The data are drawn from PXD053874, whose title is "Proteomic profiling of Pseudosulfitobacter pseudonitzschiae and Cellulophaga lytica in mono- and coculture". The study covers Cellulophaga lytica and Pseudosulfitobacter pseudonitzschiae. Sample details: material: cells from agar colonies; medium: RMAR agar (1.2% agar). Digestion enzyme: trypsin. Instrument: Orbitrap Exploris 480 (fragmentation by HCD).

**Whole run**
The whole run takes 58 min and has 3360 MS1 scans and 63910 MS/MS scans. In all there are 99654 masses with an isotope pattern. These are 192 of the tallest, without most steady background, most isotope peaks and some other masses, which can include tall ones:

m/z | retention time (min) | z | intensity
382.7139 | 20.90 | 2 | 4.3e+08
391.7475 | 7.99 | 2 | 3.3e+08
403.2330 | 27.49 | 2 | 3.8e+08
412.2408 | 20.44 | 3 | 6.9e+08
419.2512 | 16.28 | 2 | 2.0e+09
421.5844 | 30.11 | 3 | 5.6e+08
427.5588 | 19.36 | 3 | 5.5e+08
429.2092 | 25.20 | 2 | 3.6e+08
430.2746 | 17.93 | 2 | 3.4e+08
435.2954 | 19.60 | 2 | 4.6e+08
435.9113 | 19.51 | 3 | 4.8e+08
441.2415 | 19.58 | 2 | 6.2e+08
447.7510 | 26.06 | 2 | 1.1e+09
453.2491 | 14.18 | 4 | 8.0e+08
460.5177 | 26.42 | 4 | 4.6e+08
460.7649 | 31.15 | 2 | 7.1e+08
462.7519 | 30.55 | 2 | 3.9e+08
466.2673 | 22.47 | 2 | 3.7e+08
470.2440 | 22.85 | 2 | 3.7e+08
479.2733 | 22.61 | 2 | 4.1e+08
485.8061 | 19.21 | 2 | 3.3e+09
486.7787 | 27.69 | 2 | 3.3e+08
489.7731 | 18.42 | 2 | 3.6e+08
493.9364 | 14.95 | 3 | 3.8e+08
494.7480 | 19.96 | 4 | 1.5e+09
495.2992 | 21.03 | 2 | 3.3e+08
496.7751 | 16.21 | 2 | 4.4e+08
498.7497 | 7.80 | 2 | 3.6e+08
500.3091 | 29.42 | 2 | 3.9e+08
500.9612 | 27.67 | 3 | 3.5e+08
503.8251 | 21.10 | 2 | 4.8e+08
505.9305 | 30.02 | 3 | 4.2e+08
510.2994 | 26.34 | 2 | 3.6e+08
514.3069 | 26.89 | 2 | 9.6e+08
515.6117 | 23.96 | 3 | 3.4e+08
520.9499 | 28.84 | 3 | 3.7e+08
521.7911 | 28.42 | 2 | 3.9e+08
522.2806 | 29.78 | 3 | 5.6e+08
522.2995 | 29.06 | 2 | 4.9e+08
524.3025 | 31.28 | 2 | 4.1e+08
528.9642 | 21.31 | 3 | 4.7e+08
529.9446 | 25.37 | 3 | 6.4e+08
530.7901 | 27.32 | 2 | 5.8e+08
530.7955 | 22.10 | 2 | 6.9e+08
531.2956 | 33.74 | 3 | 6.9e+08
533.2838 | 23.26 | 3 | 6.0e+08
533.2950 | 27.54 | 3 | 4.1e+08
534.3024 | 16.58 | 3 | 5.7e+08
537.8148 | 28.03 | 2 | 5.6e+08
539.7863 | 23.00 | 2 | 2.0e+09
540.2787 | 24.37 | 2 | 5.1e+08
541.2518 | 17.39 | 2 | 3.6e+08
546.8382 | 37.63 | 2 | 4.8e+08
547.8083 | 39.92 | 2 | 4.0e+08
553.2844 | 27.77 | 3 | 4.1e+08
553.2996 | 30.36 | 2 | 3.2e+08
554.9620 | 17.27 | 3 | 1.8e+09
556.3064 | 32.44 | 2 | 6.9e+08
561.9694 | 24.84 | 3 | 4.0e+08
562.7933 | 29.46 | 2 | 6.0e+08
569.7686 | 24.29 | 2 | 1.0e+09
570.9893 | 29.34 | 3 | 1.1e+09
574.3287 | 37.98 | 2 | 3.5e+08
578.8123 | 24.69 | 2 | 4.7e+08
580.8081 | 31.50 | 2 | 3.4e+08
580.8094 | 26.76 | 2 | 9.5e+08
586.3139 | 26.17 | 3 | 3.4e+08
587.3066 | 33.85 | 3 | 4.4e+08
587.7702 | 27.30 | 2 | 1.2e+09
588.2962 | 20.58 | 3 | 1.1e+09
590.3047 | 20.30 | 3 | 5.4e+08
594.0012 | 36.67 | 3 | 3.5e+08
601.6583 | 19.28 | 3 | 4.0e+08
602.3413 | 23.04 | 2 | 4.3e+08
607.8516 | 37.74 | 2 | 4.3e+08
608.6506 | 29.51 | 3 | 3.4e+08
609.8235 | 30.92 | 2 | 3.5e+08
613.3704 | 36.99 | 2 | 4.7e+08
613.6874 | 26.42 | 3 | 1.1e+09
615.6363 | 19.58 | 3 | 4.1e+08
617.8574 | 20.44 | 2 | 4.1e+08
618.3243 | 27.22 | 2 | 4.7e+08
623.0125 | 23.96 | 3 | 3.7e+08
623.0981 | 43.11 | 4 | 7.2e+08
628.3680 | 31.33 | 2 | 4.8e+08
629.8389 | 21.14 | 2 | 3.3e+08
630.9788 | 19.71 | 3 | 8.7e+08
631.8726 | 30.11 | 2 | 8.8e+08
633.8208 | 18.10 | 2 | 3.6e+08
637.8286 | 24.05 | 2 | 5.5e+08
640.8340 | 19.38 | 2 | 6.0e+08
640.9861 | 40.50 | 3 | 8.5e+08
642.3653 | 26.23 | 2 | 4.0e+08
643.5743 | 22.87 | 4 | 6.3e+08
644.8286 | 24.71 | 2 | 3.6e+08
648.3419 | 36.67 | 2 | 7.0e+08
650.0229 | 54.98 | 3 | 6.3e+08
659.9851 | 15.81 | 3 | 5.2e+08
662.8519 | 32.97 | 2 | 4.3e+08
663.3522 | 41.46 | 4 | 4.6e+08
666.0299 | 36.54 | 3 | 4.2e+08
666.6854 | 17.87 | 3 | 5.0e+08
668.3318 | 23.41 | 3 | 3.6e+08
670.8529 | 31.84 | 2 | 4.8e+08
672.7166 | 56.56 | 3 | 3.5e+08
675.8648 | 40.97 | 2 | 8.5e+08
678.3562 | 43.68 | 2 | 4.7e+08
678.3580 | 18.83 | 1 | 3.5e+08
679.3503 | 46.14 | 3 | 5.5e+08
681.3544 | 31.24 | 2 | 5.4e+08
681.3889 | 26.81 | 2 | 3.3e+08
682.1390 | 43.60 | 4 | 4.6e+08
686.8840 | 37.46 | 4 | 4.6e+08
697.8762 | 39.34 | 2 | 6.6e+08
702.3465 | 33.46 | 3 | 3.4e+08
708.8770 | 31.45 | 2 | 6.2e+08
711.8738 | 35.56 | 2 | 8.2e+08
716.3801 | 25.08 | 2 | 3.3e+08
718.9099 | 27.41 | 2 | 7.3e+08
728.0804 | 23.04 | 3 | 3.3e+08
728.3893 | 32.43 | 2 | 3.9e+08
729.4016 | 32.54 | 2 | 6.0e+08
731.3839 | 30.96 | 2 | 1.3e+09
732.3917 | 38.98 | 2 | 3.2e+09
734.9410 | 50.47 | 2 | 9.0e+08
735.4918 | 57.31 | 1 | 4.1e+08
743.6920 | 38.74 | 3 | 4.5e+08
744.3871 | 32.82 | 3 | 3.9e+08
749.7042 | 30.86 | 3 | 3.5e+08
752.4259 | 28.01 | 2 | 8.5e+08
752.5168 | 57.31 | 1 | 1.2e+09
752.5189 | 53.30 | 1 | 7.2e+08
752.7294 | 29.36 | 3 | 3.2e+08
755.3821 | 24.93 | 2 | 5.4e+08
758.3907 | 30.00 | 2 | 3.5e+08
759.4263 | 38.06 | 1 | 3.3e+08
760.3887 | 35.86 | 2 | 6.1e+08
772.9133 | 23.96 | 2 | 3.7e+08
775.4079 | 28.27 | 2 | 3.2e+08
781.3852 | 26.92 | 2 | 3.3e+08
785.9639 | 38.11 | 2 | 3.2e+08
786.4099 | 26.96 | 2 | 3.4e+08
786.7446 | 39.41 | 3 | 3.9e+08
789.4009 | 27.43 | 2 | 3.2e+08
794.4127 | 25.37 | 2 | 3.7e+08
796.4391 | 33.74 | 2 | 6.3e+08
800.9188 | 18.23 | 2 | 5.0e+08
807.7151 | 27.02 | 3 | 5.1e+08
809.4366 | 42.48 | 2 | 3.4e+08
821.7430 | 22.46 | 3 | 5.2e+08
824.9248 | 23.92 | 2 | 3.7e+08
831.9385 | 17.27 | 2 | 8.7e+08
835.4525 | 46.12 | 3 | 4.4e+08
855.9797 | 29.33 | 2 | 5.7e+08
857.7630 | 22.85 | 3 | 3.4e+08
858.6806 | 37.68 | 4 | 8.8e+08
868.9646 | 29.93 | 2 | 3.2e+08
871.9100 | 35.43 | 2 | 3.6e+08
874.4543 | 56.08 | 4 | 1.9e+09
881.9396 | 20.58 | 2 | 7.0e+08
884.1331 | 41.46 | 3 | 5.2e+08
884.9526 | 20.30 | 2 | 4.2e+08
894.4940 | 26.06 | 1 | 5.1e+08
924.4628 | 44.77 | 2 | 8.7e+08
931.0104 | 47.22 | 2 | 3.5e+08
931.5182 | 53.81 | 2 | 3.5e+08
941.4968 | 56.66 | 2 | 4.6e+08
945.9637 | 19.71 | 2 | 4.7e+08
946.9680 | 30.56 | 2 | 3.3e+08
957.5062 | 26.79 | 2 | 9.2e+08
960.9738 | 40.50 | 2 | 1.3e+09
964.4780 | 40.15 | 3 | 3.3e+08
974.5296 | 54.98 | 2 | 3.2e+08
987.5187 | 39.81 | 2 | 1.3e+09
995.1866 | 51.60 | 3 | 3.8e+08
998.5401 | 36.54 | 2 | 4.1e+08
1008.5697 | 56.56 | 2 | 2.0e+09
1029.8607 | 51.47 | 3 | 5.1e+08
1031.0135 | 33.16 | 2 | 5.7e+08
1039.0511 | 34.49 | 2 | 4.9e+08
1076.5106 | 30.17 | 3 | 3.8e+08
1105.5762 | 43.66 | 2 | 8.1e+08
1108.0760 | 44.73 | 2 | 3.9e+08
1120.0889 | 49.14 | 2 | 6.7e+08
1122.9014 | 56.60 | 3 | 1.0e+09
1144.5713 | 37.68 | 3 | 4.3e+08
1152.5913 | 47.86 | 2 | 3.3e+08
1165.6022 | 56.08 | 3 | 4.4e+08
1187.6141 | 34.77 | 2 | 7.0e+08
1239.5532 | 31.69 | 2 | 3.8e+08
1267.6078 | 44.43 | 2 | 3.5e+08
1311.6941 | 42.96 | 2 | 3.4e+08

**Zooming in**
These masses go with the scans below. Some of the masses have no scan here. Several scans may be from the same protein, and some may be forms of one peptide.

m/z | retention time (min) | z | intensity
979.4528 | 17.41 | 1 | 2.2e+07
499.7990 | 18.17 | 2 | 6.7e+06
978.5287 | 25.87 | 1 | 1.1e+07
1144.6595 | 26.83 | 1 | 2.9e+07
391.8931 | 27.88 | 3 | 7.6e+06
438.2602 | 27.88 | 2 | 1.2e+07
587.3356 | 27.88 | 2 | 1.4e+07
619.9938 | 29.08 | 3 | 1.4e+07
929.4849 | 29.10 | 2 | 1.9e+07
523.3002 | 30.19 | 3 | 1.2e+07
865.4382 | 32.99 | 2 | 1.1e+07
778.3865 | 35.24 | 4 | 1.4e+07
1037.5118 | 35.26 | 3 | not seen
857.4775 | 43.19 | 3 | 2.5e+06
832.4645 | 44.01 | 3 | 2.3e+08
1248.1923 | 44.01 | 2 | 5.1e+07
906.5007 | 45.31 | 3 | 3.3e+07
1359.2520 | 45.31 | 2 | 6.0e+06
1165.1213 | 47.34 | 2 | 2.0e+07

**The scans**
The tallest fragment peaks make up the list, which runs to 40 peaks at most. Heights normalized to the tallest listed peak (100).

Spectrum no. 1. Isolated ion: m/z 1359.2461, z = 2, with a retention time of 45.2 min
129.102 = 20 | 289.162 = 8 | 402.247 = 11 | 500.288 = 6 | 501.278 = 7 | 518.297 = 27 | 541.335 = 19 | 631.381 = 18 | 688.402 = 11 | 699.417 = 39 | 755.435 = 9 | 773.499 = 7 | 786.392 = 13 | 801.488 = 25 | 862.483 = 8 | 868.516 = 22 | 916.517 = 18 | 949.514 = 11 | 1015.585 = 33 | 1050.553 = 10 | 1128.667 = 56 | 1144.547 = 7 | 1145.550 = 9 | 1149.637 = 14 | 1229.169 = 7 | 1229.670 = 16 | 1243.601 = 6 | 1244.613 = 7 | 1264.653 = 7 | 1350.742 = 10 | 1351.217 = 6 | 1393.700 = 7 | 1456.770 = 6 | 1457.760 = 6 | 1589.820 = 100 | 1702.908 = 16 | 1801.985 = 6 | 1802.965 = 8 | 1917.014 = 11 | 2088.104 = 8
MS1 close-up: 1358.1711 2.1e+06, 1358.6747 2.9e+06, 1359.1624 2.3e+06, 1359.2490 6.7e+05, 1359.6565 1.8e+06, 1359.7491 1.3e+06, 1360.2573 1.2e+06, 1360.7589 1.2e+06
Possible identities:
* FIKELGIDVIPVEDVTSYPSILGGR	near certain
Ions assigned: y3 = 289.162 | y4 = 402.247 | b4-18 = 500.288 | b4-17 = 501.278 | b4 = 518.297 | b5 = 631.381 | b6 = 688.402 | y7 = 699.417 | a7 = 773.499 | b7 = 801.488 | y8 = 862.483 | b8 = 916.517 | y9 = 949.514 | b9 = 1015.585 | y10 = 1050.553 | b10 = 1128.667 | y11 = 1149.637 | y23^2 = 1229.169 | y23^2 13C = 1229.670 | y12 = 1264.653 | precursor-17^2 = 1350.742 | y13 = 1393.700 | y15 = 1589.820 | y16 = 1702.908 | y17 = 1801.985 | y18 = 1917.014

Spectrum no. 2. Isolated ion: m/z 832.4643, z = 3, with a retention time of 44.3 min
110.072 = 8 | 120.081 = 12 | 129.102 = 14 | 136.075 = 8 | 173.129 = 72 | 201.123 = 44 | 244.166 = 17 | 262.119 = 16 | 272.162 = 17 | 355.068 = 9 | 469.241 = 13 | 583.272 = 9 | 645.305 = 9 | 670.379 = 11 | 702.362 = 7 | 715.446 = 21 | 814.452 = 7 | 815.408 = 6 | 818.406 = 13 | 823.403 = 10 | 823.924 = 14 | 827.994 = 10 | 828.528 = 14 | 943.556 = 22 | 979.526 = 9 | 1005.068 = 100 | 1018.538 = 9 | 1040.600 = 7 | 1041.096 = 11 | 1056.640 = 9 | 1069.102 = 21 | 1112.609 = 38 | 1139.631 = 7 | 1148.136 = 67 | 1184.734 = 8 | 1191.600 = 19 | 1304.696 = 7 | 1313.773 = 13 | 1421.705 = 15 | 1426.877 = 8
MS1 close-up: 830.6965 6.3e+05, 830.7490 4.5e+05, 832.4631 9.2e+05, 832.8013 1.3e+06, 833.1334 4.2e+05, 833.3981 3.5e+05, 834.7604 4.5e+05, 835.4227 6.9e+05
Possible identities:
* TVASGAPEQDIIEKIDIGGISLIR	near certain
Ions assigned: a2 = 173.129 | b2 = 201.123 | a3 = 244.166 | b3 = 272.162 | b6-18 = 469.241 | int(PEQDI) = 583.272 | y7 = 715.446 | b9-18 = 823.403 | y15^2 = 827.994 | y8 = 828.528 | y9 = 943.556 | y18^2 = 1005.068 | y19^2 = 1040.600 | y19^2 13C = 1041.096 | y10 = 1056.640 | y20^2 = 1069.102 | y21^2 = 1112.609 | y22-17^2 = 1139.631 | y22^2 = 1148.136 | y11 = 1184.734 | y12 = 1313.773 | b14-18 = 1421.705 | y13 = 1426.877

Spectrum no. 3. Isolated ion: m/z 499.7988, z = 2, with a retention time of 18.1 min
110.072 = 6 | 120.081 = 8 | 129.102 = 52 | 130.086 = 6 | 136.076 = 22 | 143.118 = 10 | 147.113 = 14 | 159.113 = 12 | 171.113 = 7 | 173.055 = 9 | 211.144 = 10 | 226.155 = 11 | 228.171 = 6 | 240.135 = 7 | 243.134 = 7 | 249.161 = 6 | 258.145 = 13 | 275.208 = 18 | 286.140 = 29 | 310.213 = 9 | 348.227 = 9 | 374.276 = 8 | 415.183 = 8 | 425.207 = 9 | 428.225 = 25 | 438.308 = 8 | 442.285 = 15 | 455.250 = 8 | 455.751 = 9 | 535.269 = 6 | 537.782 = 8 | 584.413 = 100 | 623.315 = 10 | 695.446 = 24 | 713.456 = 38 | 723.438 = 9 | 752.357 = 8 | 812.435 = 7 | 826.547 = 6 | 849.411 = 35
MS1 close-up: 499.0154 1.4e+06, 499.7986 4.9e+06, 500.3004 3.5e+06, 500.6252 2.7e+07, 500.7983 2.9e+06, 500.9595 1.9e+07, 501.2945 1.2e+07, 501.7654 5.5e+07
Possible identities:
* DGLEPLVKK	near certain
Ions assigned: y1-18 = 129.102 | y1-17 = 130.086 | int(GL-28) = 143.118 | y1 = 147.113 | int(GL) = 171.113 | b2 = 173.055 | int(PL) = 211.144 | int(VK) = 228.171 | int(LE) = 243.134 | a3 = 258.145 | y2 = 275.208 | b3 = 286.140 | int(PLV) = 310.213 | y6-18^2 = 348.227 | y3 = 374.276 | b4 = 415.183 | int(PLVK) = 438.308 | y8^2 = 442.285 | y5 = 584.413 | y6-18 = 695.446 | y6 = 713.456 | y7 = 826.547

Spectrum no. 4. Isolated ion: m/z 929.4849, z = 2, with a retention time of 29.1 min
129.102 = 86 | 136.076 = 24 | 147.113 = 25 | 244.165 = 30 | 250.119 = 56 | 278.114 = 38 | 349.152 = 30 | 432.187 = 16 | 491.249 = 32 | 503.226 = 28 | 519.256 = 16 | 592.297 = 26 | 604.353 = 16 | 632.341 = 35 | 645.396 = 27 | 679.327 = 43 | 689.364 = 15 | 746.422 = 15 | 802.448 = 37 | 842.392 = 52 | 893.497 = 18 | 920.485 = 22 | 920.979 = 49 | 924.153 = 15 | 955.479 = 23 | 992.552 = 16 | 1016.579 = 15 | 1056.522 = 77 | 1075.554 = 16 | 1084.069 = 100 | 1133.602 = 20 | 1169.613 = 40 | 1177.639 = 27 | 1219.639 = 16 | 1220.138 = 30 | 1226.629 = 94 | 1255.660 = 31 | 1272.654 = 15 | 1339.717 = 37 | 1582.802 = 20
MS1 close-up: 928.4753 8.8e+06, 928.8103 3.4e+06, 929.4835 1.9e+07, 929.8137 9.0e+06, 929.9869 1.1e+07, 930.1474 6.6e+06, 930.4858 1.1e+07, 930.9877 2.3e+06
Possible identities:
* KFNELGITIYSTGGTEK	near certain
Ions assigned: y1-18 = 129.102 | immonium Y = 136.076 | y1 = 147.113 | y5 = 491.249 | b4 = 519.256 | y6 = 592.297 | b5 = 632.341 | y7 = 679.327 | b6 = 689.364 | b7 = 802.448 | y8 = 842.392 | precursor-18^2 = 920.485 | precursor-17^2 = 920.979 | y9 = 955.479 | b9 = 1016.579 | y10 = 1056.522 | y11 = 1169.613 | y12 = 1226.629 | y13 = 1339.717 | b15 = 1582.802

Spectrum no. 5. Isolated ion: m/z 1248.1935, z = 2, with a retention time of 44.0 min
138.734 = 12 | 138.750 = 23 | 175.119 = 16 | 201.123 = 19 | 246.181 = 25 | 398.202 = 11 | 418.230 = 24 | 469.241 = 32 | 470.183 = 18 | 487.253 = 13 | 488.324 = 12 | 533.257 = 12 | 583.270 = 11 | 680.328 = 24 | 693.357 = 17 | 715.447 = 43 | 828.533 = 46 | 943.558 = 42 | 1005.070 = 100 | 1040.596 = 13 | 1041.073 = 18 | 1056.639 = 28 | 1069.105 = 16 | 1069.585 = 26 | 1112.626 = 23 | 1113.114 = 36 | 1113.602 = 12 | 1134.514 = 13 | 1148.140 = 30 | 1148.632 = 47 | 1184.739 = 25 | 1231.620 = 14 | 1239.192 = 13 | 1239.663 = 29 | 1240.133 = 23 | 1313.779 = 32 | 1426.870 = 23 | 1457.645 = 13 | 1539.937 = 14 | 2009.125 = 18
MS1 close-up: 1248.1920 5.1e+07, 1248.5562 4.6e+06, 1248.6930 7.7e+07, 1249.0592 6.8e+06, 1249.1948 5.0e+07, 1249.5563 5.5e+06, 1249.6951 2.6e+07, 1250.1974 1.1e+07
The same neutral mass as scan 2, in a different charge state and at about the same time. Recurring here: that scan's y11, y12, y13, y18^2, y19^2, y20^2, y21^2 and y22^2.
Possible identities:
* TVASGAPEQDIIEKIDIGGISLIR	near certain
Ions assigned: y1 = 175.119 | b2 = 201.123 | b5-18 = 398.202 | b6-18 = 469.241 | b6 = 487.253 | y4 = 488.324 | int(PEQDI) = 583.270 | y7 = 715.447 | y8 = 828.533 | y9 = 943.558 | y18^2 = 1005.070 | y19^2 = 1040.596 | y10 = 1056.639 | y20^2 = 1069.105 | y21^2 = 1112.626 | y22^2 = 1148.140 | y22^2 13C = 1148.632 | y11 = 1184.739 | precursor-18^2 = 1239.192 | precursor-17^2 = 1239.663 | y12 = 1313.779 | y13 = 1426.870 | y14 = 1539.937 | y18 = 2009.125
Apparently also in the isolation window: DIFSEFDGKDYEQEIFDGDVK, 2+, precursor 1248.56. Ions: y2 = 246.181 | y4 = 418.230 | y5 = 533.257 | y6 = 680.328 | y12 = 1457.645

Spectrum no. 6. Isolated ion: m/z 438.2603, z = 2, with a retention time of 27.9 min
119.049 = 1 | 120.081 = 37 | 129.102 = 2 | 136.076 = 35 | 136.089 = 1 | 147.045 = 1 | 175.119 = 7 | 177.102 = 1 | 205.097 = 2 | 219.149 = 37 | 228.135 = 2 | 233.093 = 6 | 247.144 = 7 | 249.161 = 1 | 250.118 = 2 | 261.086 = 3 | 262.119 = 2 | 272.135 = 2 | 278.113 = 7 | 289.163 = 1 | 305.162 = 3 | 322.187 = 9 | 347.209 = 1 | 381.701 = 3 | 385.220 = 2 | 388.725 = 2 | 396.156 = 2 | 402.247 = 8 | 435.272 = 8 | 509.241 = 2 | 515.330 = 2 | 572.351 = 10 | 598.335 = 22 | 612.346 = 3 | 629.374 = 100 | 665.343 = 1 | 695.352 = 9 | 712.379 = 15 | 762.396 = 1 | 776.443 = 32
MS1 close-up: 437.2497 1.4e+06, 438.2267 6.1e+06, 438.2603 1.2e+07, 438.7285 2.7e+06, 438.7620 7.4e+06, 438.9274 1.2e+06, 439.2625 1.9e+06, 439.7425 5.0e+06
Possible identities:
* VFGGILNR	near certain
Ions assigned: immonium F = 120.081 | y1 = 175.119 | int(FG-28) = 177.102 | int(FG) = 205.097 | a2 = 219.149 | int(LN) = 228.135 | b2 = 247.144 | int(FGG) = 262.119 | y2-17 = 272.135 | y2 = 289.163 | y3-17 = 385.220 | y7^2 = 388.725 | y3 = 402.247 | y4 = 515.330 | y5 = 572.351 | y6-17 = 612.346 | y6 = 629.374 | y7 = 776.443

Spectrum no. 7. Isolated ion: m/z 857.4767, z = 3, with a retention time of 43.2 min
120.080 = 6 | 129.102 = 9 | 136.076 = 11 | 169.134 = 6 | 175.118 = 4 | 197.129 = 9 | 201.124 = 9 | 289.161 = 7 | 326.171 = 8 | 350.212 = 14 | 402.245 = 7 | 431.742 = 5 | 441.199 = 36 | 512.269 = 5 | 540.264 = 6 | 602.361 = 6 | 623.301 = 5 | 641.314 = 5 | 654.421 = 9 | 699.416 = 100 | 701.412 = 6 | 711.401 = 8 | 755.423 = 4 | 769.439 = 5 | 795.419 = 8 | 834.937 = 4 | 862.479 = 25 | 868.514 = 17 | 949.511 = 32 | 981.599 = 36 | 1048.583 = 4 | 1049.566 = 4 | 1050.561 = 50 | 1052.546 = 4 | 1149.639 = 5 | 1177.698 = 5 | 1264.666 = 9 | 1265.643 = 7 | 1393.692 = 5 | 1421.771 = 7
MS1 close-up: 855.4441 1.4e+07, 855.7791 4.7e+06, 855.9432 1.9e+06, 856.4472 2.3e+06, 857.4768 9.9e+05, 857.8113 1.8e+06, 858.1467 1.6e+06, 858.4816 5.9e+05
Relative to scan 1, the neutral mass is about 147.07 Da lighter. Shared peaks include scan 1's y4, y7, y8, y9, y10, y11, y12 and y13. Moved by the same mass: that scan's b7 to 654.421 (b6 here), b8 to 769.439 (b7 here), b9 to 868.514 (b8 here), b10 to 981.599 (b9 here).
Possible identities:
* IKELGIDVIPVEDVTSYPSILGGR	near certain
Ions assigned: immonium Y = 136.076 | int(PV-28) = 169.134 | y1 = 175.118 | int(PV) = 197.129 | int(VT) = 201.124 | y3 = 289.161 | int(PVE) = 326.171 | y7^2 = 350.212 | y4 = 402.245 | y8^2 = 431.742 | int(PVED) = 441.199 | int(PVEDV) = 540.264 | y6 = 602.361 | int(PVEDVT) = 641.314 | b6 = 654.421 | y7 = 699.416 | b13^2 = 711.401 | b7 = 769.439 | y15^2 = 795.419 | y8 = 862.479 | b8 = 868.514 | y9 = 949.511 | b9 = 981.599 | y10 = 1050.561 | y11 = 1149.639 | b11 = 1177.698 | y12 = 1264.666 | y13 = 1393.692 | b13 = 1421.771

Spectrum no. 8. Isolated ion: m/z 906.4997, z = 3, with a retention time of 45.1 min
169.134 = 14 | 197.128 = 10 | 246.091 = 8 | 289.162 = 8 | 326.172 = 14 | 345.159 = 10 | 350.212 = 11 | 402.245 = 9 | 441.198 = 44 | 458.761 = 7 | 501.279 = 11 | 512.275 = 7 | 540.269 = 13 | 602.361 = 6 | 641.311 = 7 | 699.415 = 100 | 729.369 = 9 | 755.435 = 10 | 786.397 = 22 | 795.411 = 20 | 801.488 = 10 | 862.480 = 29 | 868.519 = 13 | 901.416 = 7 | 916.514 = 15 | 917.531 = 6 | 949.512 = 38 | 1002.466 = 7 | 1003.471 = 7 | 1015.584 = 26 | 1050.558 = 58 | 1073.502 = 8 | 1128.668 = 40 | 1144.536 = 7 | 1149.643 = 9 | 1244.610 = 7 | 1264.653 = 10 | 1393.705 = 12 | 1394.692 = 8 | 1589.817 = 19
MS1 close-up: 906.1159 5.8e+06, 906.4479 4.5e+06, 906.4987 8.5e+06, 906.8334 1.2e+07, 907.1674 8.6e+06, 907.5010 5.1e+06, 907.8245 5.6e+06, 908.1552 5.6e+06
Same neutral mass as scan 1, at another charge and at about the same time. Recurring here: that scan's y4, y7, y8, y9, y10, y12, y13 and y15.
Possible identities:
* FIKELGIDVIPVEDVTSYPSILGGR	near certain
Ions assigned: int(PV-28) = 169.134 | int(PV) = 197.128 | y3 = 289.162 | int(PVE) = 326.172 | y7^2 = 350.212 | y4 = 402.245 | int(PVED) = 441.198 | b8^2 = 458.761 | int(PVEDV) = 540.269 | y6 = 602.361 | int(PVEDVT) = 641.311 | y7 = 699.415 | y15^2 = 795.411 | b7 = 801.488 | y8 = 862.480 | b8 = 916.514 | y9 = 949.512 | b9 = 1015.584 | y10 = 1050.558 | b10 = 1128.668 | y12 = 1264.653 | y13 = 1393.705 | y15 = 1589.817
Apparently also in the isolation window: NMVTGAAQMDGAILVVAATDGPMPQTR, 3+, precursor 905.78. Ions: b2 = 246.091 | b3 = 345.159 | y4 = 501.279 | y6 = 729.369 | y7 = 786.397 | y8 = 901.416 | y9 = 1002.466 | y10 = 1073.502 | y11 = 1144.536

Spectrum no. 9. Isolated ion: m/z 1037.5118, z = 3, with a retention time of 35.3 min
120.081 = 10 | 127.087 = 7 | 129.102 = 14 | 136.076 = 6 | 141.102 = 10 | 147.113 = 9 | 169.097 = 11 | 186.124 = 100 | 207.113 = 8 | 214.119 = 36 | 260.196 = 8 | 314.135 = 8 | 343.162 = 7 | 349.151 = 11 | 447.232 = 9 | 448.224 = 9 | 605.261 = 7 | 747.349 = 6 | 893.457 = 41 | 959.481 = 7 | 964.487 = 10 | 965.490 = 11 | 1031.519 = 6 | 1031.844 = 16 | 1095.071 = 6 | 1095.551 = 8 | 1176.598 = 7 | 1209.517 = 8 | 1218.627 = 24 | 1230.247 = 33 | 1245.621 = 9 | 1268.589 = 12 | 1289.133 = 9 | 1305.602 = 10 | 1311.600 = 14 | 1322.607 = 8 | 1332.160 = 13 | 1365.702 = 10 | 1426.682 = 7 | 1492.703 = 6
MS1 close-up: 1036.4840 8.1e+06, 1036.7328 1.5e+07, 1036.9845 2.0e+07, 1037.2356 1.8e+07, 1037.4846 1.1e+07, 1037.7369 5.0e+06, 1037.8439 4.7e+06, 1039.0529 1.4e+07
Possible identities:
* SFNVSSHYDTAIFNYFNKEKEETVLK	very likely
Ions assigned: immonium F = 120.081 | y1-18 = 129.102 | immonium Y = 136.076 | y1 = 147.113 | a2 = 207.113 | y2 = 260.196 | b3 = 349.151 | b4 = 448.224 | b11^2 = 605.261 | y24^3 = 959.481 | precursor-18^3 = 1031.519 | precursor-17^3 = 1031.844 | y18^2 = 1095.071 | y19^2 = 1176.598 | b11 = 1209.517 | b12 = 1322.607 | y22^2 = 1332.160

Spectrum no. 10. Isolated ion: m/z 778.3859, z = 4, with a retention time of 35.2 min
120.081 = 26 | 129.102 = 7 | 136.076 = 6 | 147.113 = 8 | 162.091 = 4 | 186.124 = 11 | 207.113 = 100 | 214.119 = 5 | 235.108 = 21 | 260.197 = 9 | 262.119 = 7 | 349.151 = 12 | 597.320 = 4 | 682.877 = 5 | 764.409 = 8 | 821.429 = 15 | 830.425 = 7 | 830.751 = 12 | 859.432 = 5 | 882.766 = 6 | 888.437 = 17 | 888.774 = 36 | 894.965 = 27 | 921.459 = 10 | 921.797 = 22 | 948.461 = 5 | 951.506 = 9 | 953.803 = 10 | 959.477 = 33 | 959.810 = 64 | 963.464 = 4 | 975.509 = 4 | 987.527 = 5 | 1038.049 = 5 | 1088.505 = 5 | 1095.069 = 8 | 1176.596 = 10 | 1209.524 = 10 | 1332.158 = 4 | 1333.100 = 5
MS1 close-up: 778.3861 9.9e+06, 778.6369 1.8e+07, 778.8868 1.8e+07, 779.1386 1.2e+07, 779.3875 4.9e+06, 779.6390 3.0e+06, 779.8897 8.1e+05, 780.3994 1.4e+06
The same neutral mass as scan 9, at another charge and at about the same time. The peaks in common include that scan's b3, b11, y1, y2, y18^2, y19^2, y22^2 and y24^3.
Possible identities:
* SFNVSSHYDTAIFNYFNKEKEETVLK	near certain
Ions assigned: immonium F = 120.081 | y1-18 = 129.102 | immonium Y = 136.076 | y1 = 147.113 | int(NV-28) = 186.124 | a2 = 207.113 | int(NV) = 214.119 | b2 = 235.108 | y2 = 260.197 | int(FN) = 262.119 | b3 = 349.151 | y11^2 = 682.877 | y12^2 = 764.409 | y13^2 = 821.429 | y20^3 = 830.425 | y21^3 = 859.432 | y22^3 = 888.437 | y22^3 13C = 888.774 | y14^2 = 894.965 | y23^3 = 921.459 | y23^3 13C = 921.797 | y15^2 = 951.506 | y24^3 = 959.477 | y24^3 13C = 959.810 | y18^2 = 1095.069 | y19^2 = 1176.596 | b11 = 1209.524 | y22^2 = 1332.158

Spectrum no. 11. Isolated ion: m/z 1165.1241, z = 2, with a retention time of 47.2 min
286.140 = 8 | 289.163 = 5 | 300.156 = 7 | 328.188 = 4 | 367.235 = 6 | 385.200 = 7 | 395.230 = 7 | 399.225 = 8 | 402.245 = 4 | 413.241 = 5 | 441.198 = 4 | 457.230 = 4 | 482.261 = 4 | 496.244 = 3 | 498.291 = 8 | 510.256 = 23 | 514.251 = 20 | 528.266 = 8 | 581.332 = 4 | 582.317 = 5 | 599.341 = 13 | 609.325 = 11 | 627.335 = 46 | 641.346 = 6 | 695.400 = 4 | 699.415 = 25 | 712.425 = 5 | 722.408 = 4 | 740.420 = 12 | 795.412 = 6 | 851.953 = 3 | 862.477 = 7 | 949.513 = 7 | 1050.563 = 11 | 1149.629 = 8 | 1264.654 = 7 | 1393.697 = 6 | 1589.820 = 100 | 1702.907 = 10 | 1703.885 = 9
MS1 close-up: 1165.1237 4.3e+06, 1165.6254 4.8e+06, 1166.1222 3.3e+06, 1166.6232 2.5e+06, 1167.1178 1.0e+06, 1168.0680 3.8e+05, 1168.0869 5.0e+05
Against scan 7, this peptide measures about 241.17 Da lighter. Shared peaks include scan 7's y7, y8, y9, y10, y11, y12, y13 and y15^2. Moved by the same mass: scan 7's b6 to 413.241 (b4 here), b7 to 528.266 (b5 here), b8 to 627.335 (b6 here), b9 to 740.420 (b7 here).
Possible identities:
* ELGIDVIPVEDVTSYPSILGGR	near certain
Ions assigned: int(GID) = 286.140 | y3 = 289.163 | b3 = 300.156 | int(IDV) = 328.188 | b4-18 = 395.230 | int(LGID) = 399.225 | y4 = 402.245 | b4 = 413.241 | int(PVED) = 441.198 | b5-18 = 510.256 | b5 = 528.266 | a6 = 599.341 | b6-18 = 609.325 | b6 = 627.335 | y7 = 699.415 | a7 = 712.425 | b7-18 = 722.408 | b7 = 740.420 | y15^2 = 795.412 | y16^2 = 851.953 | y8 = 862.477 | y9 = 949.513 | y10 = 1050.563 | y11 = 1149.629 | y12 = 1264.654 | y13 = 1393.697 | y15 = 1589.820 | y16 = 1702.907

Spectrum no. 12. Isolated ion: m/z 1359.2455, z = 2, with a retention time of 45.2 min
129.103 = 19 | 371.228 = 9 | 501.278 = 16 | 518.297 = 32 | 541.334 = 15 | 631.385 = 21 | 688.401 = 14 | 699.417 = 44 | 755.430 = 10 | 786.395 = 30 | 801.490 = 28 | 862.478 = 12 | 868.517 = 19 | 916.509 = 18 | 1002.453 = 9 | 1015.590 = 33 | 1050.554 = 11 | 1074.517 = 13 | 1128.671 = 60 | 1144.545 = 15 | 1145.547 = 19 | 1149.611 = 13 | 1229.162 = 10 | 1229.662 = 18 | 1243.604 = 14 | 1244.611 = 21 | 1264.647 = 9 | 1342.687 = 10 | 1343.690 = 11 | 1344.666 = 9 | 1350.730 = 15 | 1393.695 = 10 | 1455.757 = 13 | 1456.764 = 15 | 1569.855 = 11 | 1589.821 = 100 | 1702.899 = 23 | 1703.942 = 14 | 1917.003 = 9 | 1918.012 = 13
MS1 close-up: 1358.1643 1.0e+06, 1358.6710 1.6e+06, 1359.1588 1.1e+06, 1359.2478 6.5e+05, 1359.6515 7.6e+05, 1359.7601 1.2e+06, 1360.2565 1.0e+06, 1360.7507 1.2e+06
Same neutral mass as scan 8, at another charge and at about the same time. Shared peaks include scan 8's b9, b10, y7, y8, y10, y12, y13 and y15.
Possible identities:
* FIKELGIDVIPVEDVTSYPSILGGR	near certain
Ions assigned: int(IKE) = 371.228 | b4-17 = 501.278 | b4 = 518.297 | b5 = 631.385 | b6 = 688.401 | y7 = 699.417 | y15-18^2 = 786.395 | b7 = 801.490 | y8 = 862.478 | b8 = 916.509 | b9 = 1015.590 | y10 = 1050.554 | b10 = 1128.671 | y11 = 1149.611 | y23^2 = 1229.162 | y23^2 13C = 1229.662 | y12 = 1264.647 | precursor-17^2 = 1350.730 | y13 = 1393.695 | y15 = 1589.821 | y16 = 1702.899 | y18 = 1917.003 | y18 13C = 1918.012
Apparently also in the isolation window: NMVTGAAQMDGAILVVAATDGPMPQTR, 2+, precursor 1358.17. Ions: y11 = 1144.545 | y12 = 1243.604 | y13 = 1342.687 | y14 = 1455.757

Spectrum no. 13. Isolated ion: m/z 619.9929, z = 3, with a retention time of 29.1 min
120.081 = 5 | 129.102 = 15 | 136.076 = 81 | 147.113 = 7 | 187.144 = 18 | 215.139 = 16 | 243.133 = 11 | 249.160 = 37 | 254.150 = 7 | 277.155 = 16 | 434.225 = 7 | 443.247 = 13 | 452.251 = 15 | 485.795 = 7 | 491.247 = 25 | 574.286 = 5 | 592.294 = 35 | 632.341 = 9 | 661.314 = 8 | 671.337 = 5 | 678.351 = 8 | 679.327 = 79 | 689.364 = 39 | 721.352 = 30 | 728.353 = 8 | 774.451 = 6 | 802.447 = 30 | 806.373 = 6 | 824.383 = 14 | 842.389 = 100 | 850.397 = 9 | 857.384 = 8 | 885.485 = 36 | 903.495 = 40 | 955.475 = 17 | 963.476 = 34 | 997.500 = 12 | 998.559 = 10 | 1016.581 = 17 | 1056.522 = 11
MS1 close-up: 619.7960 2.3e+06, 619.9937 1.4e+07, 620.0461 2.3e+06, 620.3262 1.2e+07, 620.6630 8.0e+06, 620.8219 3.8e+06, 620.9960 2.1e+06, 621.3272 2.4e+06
Same neutral mass as scan 4, at another charge and at about the same time. Recurring here: scan 4's b9, y1, y5, y6, y7, y8, y9 and y10.
Possible identities:
* KFNELGITIYSTGGTEK	near certain
Ions assigned: immonium F = 120.081 | y1-18 = 129.102 | immonium Y = 136.076 | y1 = 147.113 | int(IT-28) = 187.144 | int(IT) = 215.139 | int(EL) = 243.133 | int(IY-28) = 249.160 | int(IY) = 277.155 | y4 = 434.225 | b8-18^2 = 443.247 | b8^2 = 452.251 | y5 = 491.247 | y6-18 = 574.286 | y6 = 592.294 | b5 = 632.341 | y7-18 = 661.314 | y7 = 679.327 | b6 = 689.364 | a7 = 774.451 | b7 = 802.447 | y8-18 = 824.383 | y8 = 842.389 | b8-18 = 885.485 | b8 = 903.495 | y9 = 955.475 | b9-18 = 998.559 | b9 = 1016.581 | y10 = 1056.522

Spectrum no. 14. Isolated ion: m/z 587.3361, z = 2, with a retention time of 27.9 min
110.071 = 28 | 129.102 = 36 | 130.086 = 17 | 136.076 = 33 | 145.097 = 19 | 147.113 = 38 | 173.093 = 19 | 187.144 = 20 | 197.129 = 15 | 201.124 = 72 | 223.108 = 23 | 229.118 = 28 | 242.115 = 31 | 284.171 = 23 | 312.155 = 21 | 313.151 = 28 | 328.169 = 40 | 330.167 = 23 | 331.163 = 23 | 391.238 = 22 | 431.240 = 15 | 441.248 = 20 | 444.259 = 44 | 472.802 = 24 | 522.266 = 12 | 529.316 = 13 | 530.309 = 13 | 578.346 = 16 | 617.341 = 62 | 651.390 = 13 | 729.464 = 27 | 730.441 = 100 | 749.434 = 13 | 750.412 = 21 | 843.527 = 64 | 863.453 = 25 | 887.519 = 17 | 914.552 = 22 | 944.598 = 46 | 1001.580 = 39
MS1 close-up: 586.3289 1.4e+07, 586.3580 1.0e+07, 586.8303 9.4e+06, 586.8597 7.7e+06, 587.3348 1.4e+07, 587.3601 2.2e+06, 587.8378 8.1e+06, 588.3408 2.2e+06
Possible identities:
* ATSALISVFHK	near certain
Ions assigned: immonium H = 110.071 | y1-18 = 129.102 | y1-17 = 130.086 | a2 = 145.097 | y1 = 147.113 | b2 = 173.093 | b3-18 = 242.115 | y2 = 284.171 | b4-18 = 313.151 | b4 = 331.163 | y3 = 431.240 | y4 = 530.309 | y5 = 617.341 | y8 = 914.552 | y9 = 1001.580

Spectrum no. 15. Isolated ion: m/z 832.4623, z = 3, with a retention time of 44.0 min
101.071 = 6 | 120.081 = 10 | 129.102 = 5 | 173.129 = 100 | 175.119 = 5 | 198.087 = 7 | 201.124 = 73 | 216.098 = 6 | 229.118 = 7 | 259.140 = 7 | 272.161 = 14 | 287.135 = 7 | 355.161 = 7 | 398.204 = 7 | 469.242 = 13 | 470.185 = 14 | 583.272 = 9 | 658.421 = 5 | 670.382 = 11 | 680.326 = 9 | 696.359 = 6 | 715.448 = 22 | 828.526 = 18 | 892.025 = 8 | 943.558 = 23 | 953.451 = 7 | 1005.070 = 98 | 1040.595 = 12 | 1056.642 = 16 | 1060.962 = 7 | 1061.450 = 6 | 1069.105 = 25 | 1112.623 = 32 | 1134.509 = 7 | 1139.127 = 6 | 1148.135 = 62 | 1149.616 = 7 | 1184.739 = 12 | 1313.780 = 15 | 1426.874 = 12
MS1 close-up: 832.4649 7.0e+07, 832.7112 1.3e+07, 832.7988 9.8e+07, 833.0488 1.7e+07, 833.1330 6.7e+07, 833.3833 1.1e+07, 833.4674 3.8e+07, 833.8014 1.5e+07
Same precursor as scan 2 and at about the same time. Recurring here: that scan's y11, y12, y13, y18^2, y19^2, y20^2, y21^2 and y22^2.
Possible identities:
* TVASGAPEQDIIEKIDIGGISLIR	near certain
Ions assigned: immonium Q = 101.071 | a2 = 173.129 | y1 = 175.119 | int(ASG-18) = 198.087 | b2 = 201.124 | int(ASG) = 216.098 | int(DI) = 229.118 | b3 = 272.161 | int(ASGA) = 287.135 | int(PEQ) = 355.161 | b5-18 = 398.204 | b6-18 = 469.242 | int(PEQDI) = 583.272 | y6 = 658.421 | int(PEQDII) = 696.359 | y7 = 715.448 | y8 = 828.526 | y16^2 = 892.025 | y9 = 943.558 | y18^2 = 1005.070 | y19^2 = 1040.595 | y10 = 1056.642 | y20^2 = 1069.105 | y21^2 = 1112.623 | y22-18^2 = 1139.127 | y22^2 = 1148.135 | y11 = 1184.739 | y12 = 1313.780 | y13 = 1426.874

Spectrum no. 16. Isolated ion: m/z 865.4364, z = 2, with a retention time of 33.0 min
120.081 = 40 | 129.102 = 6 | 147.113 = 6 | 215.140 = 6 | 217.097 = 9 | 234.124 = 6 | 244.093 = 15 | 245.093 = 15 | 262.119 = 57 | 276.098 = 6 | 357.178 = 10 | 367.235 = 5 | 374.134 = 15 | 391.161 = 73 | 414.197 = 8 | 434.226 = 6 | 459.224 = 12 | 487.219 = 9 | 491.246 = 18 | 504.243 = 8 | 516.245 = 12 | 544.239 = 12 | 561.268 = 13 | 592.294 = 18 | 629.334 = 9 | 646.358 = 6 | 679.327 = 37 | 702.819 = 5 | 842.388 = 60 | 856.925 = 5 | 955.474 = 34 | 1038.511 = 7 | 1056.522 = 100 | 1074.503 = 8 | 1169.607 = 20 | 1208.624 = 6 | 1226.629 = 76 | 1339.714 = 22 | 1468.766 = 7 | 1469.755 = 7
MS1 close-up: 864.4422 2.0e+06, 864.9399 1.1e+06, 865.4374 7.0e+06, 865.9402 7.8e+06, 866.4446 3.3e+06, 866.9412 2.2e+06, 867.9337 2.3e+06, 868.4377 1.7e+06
Relative to scan 4, this peptide measures about 128.10 Da lighter. Shared peaks include that scan's y6, y7, y8, y9, y10, y11, y12 and y13. Shifted by that mass: scan 4's b4 to 391.161 (b3 here), b5 to 504.243 (b4 here), b6 to 561.268 (b5 here).
Possible identities:
* FNELGITIYSTGGTEK	near certain
Ions assigned: immonium F = 120.081 | y1-18 = 129.102 | y1 = 147.113 | int(IT) = 215.140 | a2 = 234.124 | int(NE) = 244.093 | b2-17 = 245.093 | b2 = 262.119 | int(NEL) = 357.178 | b3-17 = 374.134 | b3 = 391.161 | int(NELG) = 414.197 | y4 = 434.226 | b4-17 = 487.219 | y5 = 491.246 | b4 = 504.243 | b5-17 = 544.239 | b5 = 561.268 | y6 = 592.294 | y7 = 679.327 | y8 = 842.388 | precursor-17^2 = 856.925 | y9 = 955.474 | y10-18 = 1038.511 | y10 = 1056.522 | y11 = 1169.607 | y12-18 = 1208.624 | y12 = 1226.629 | y13 = 1339.714 | y14 = 1468.766

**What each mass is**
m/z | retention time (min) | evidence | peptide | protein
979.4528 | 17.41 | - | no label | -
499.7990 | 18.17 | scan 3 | DGLEPLVKK | purH
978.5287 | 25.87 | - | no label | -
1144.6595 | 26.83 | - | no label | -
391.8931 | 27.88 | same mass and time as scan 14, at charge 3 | ATSALISVFHK | purH
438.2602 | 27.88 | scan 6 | VFGGILNR | purH
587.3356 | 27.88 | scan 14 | ATSALISVFHK | purH
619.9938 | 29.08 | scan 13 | KFNELGITIYSTGGTEK | purH
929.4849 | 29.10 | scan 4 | KFNELGITIYSTGGTEK | purH
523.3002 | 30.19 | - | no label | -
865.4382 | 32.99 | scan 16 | FNELGITIYSTGGTEK | purH
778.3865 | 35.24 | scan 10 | SFNVSSHYDTAIFNYFNKEKEETVLK | purH
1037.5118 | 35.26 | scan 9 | SFNVSSHYDTAIFNYFNKEKEETVLK | purH
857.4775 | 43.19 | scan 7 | IKELGIDVIPVEDVTSYPSILGGR | purH
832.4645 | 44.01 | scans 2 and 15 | TVASGAPEQDIIEKIDIGGISLIR | purH
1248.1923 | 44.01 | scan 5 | TVASGAPEQDIIEKIDIGGISLIR | purH
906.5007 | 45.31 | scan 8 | FIKELGIDVIPVEDVTSYPSILGGR | purH
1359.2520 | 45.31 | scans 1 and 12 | FIKELGIDVIPVEDVTSYPSILGGR | purH
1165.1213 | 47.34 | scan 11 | ELGIDVIPVEDVTSYPSILGGR | purH

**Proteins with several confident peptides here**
- Scans 1, 2, 3, 4, 5, 6, 7, 8, 9, 10, 11, 12, 13, 14, 15 and 16: 10 peptides of Bifunctional purine biosynthesis protein PurH (purH, F0RCD0). These scans cover residues 7-67, 75-82, 113-136 and 180-205 of its 510 residues.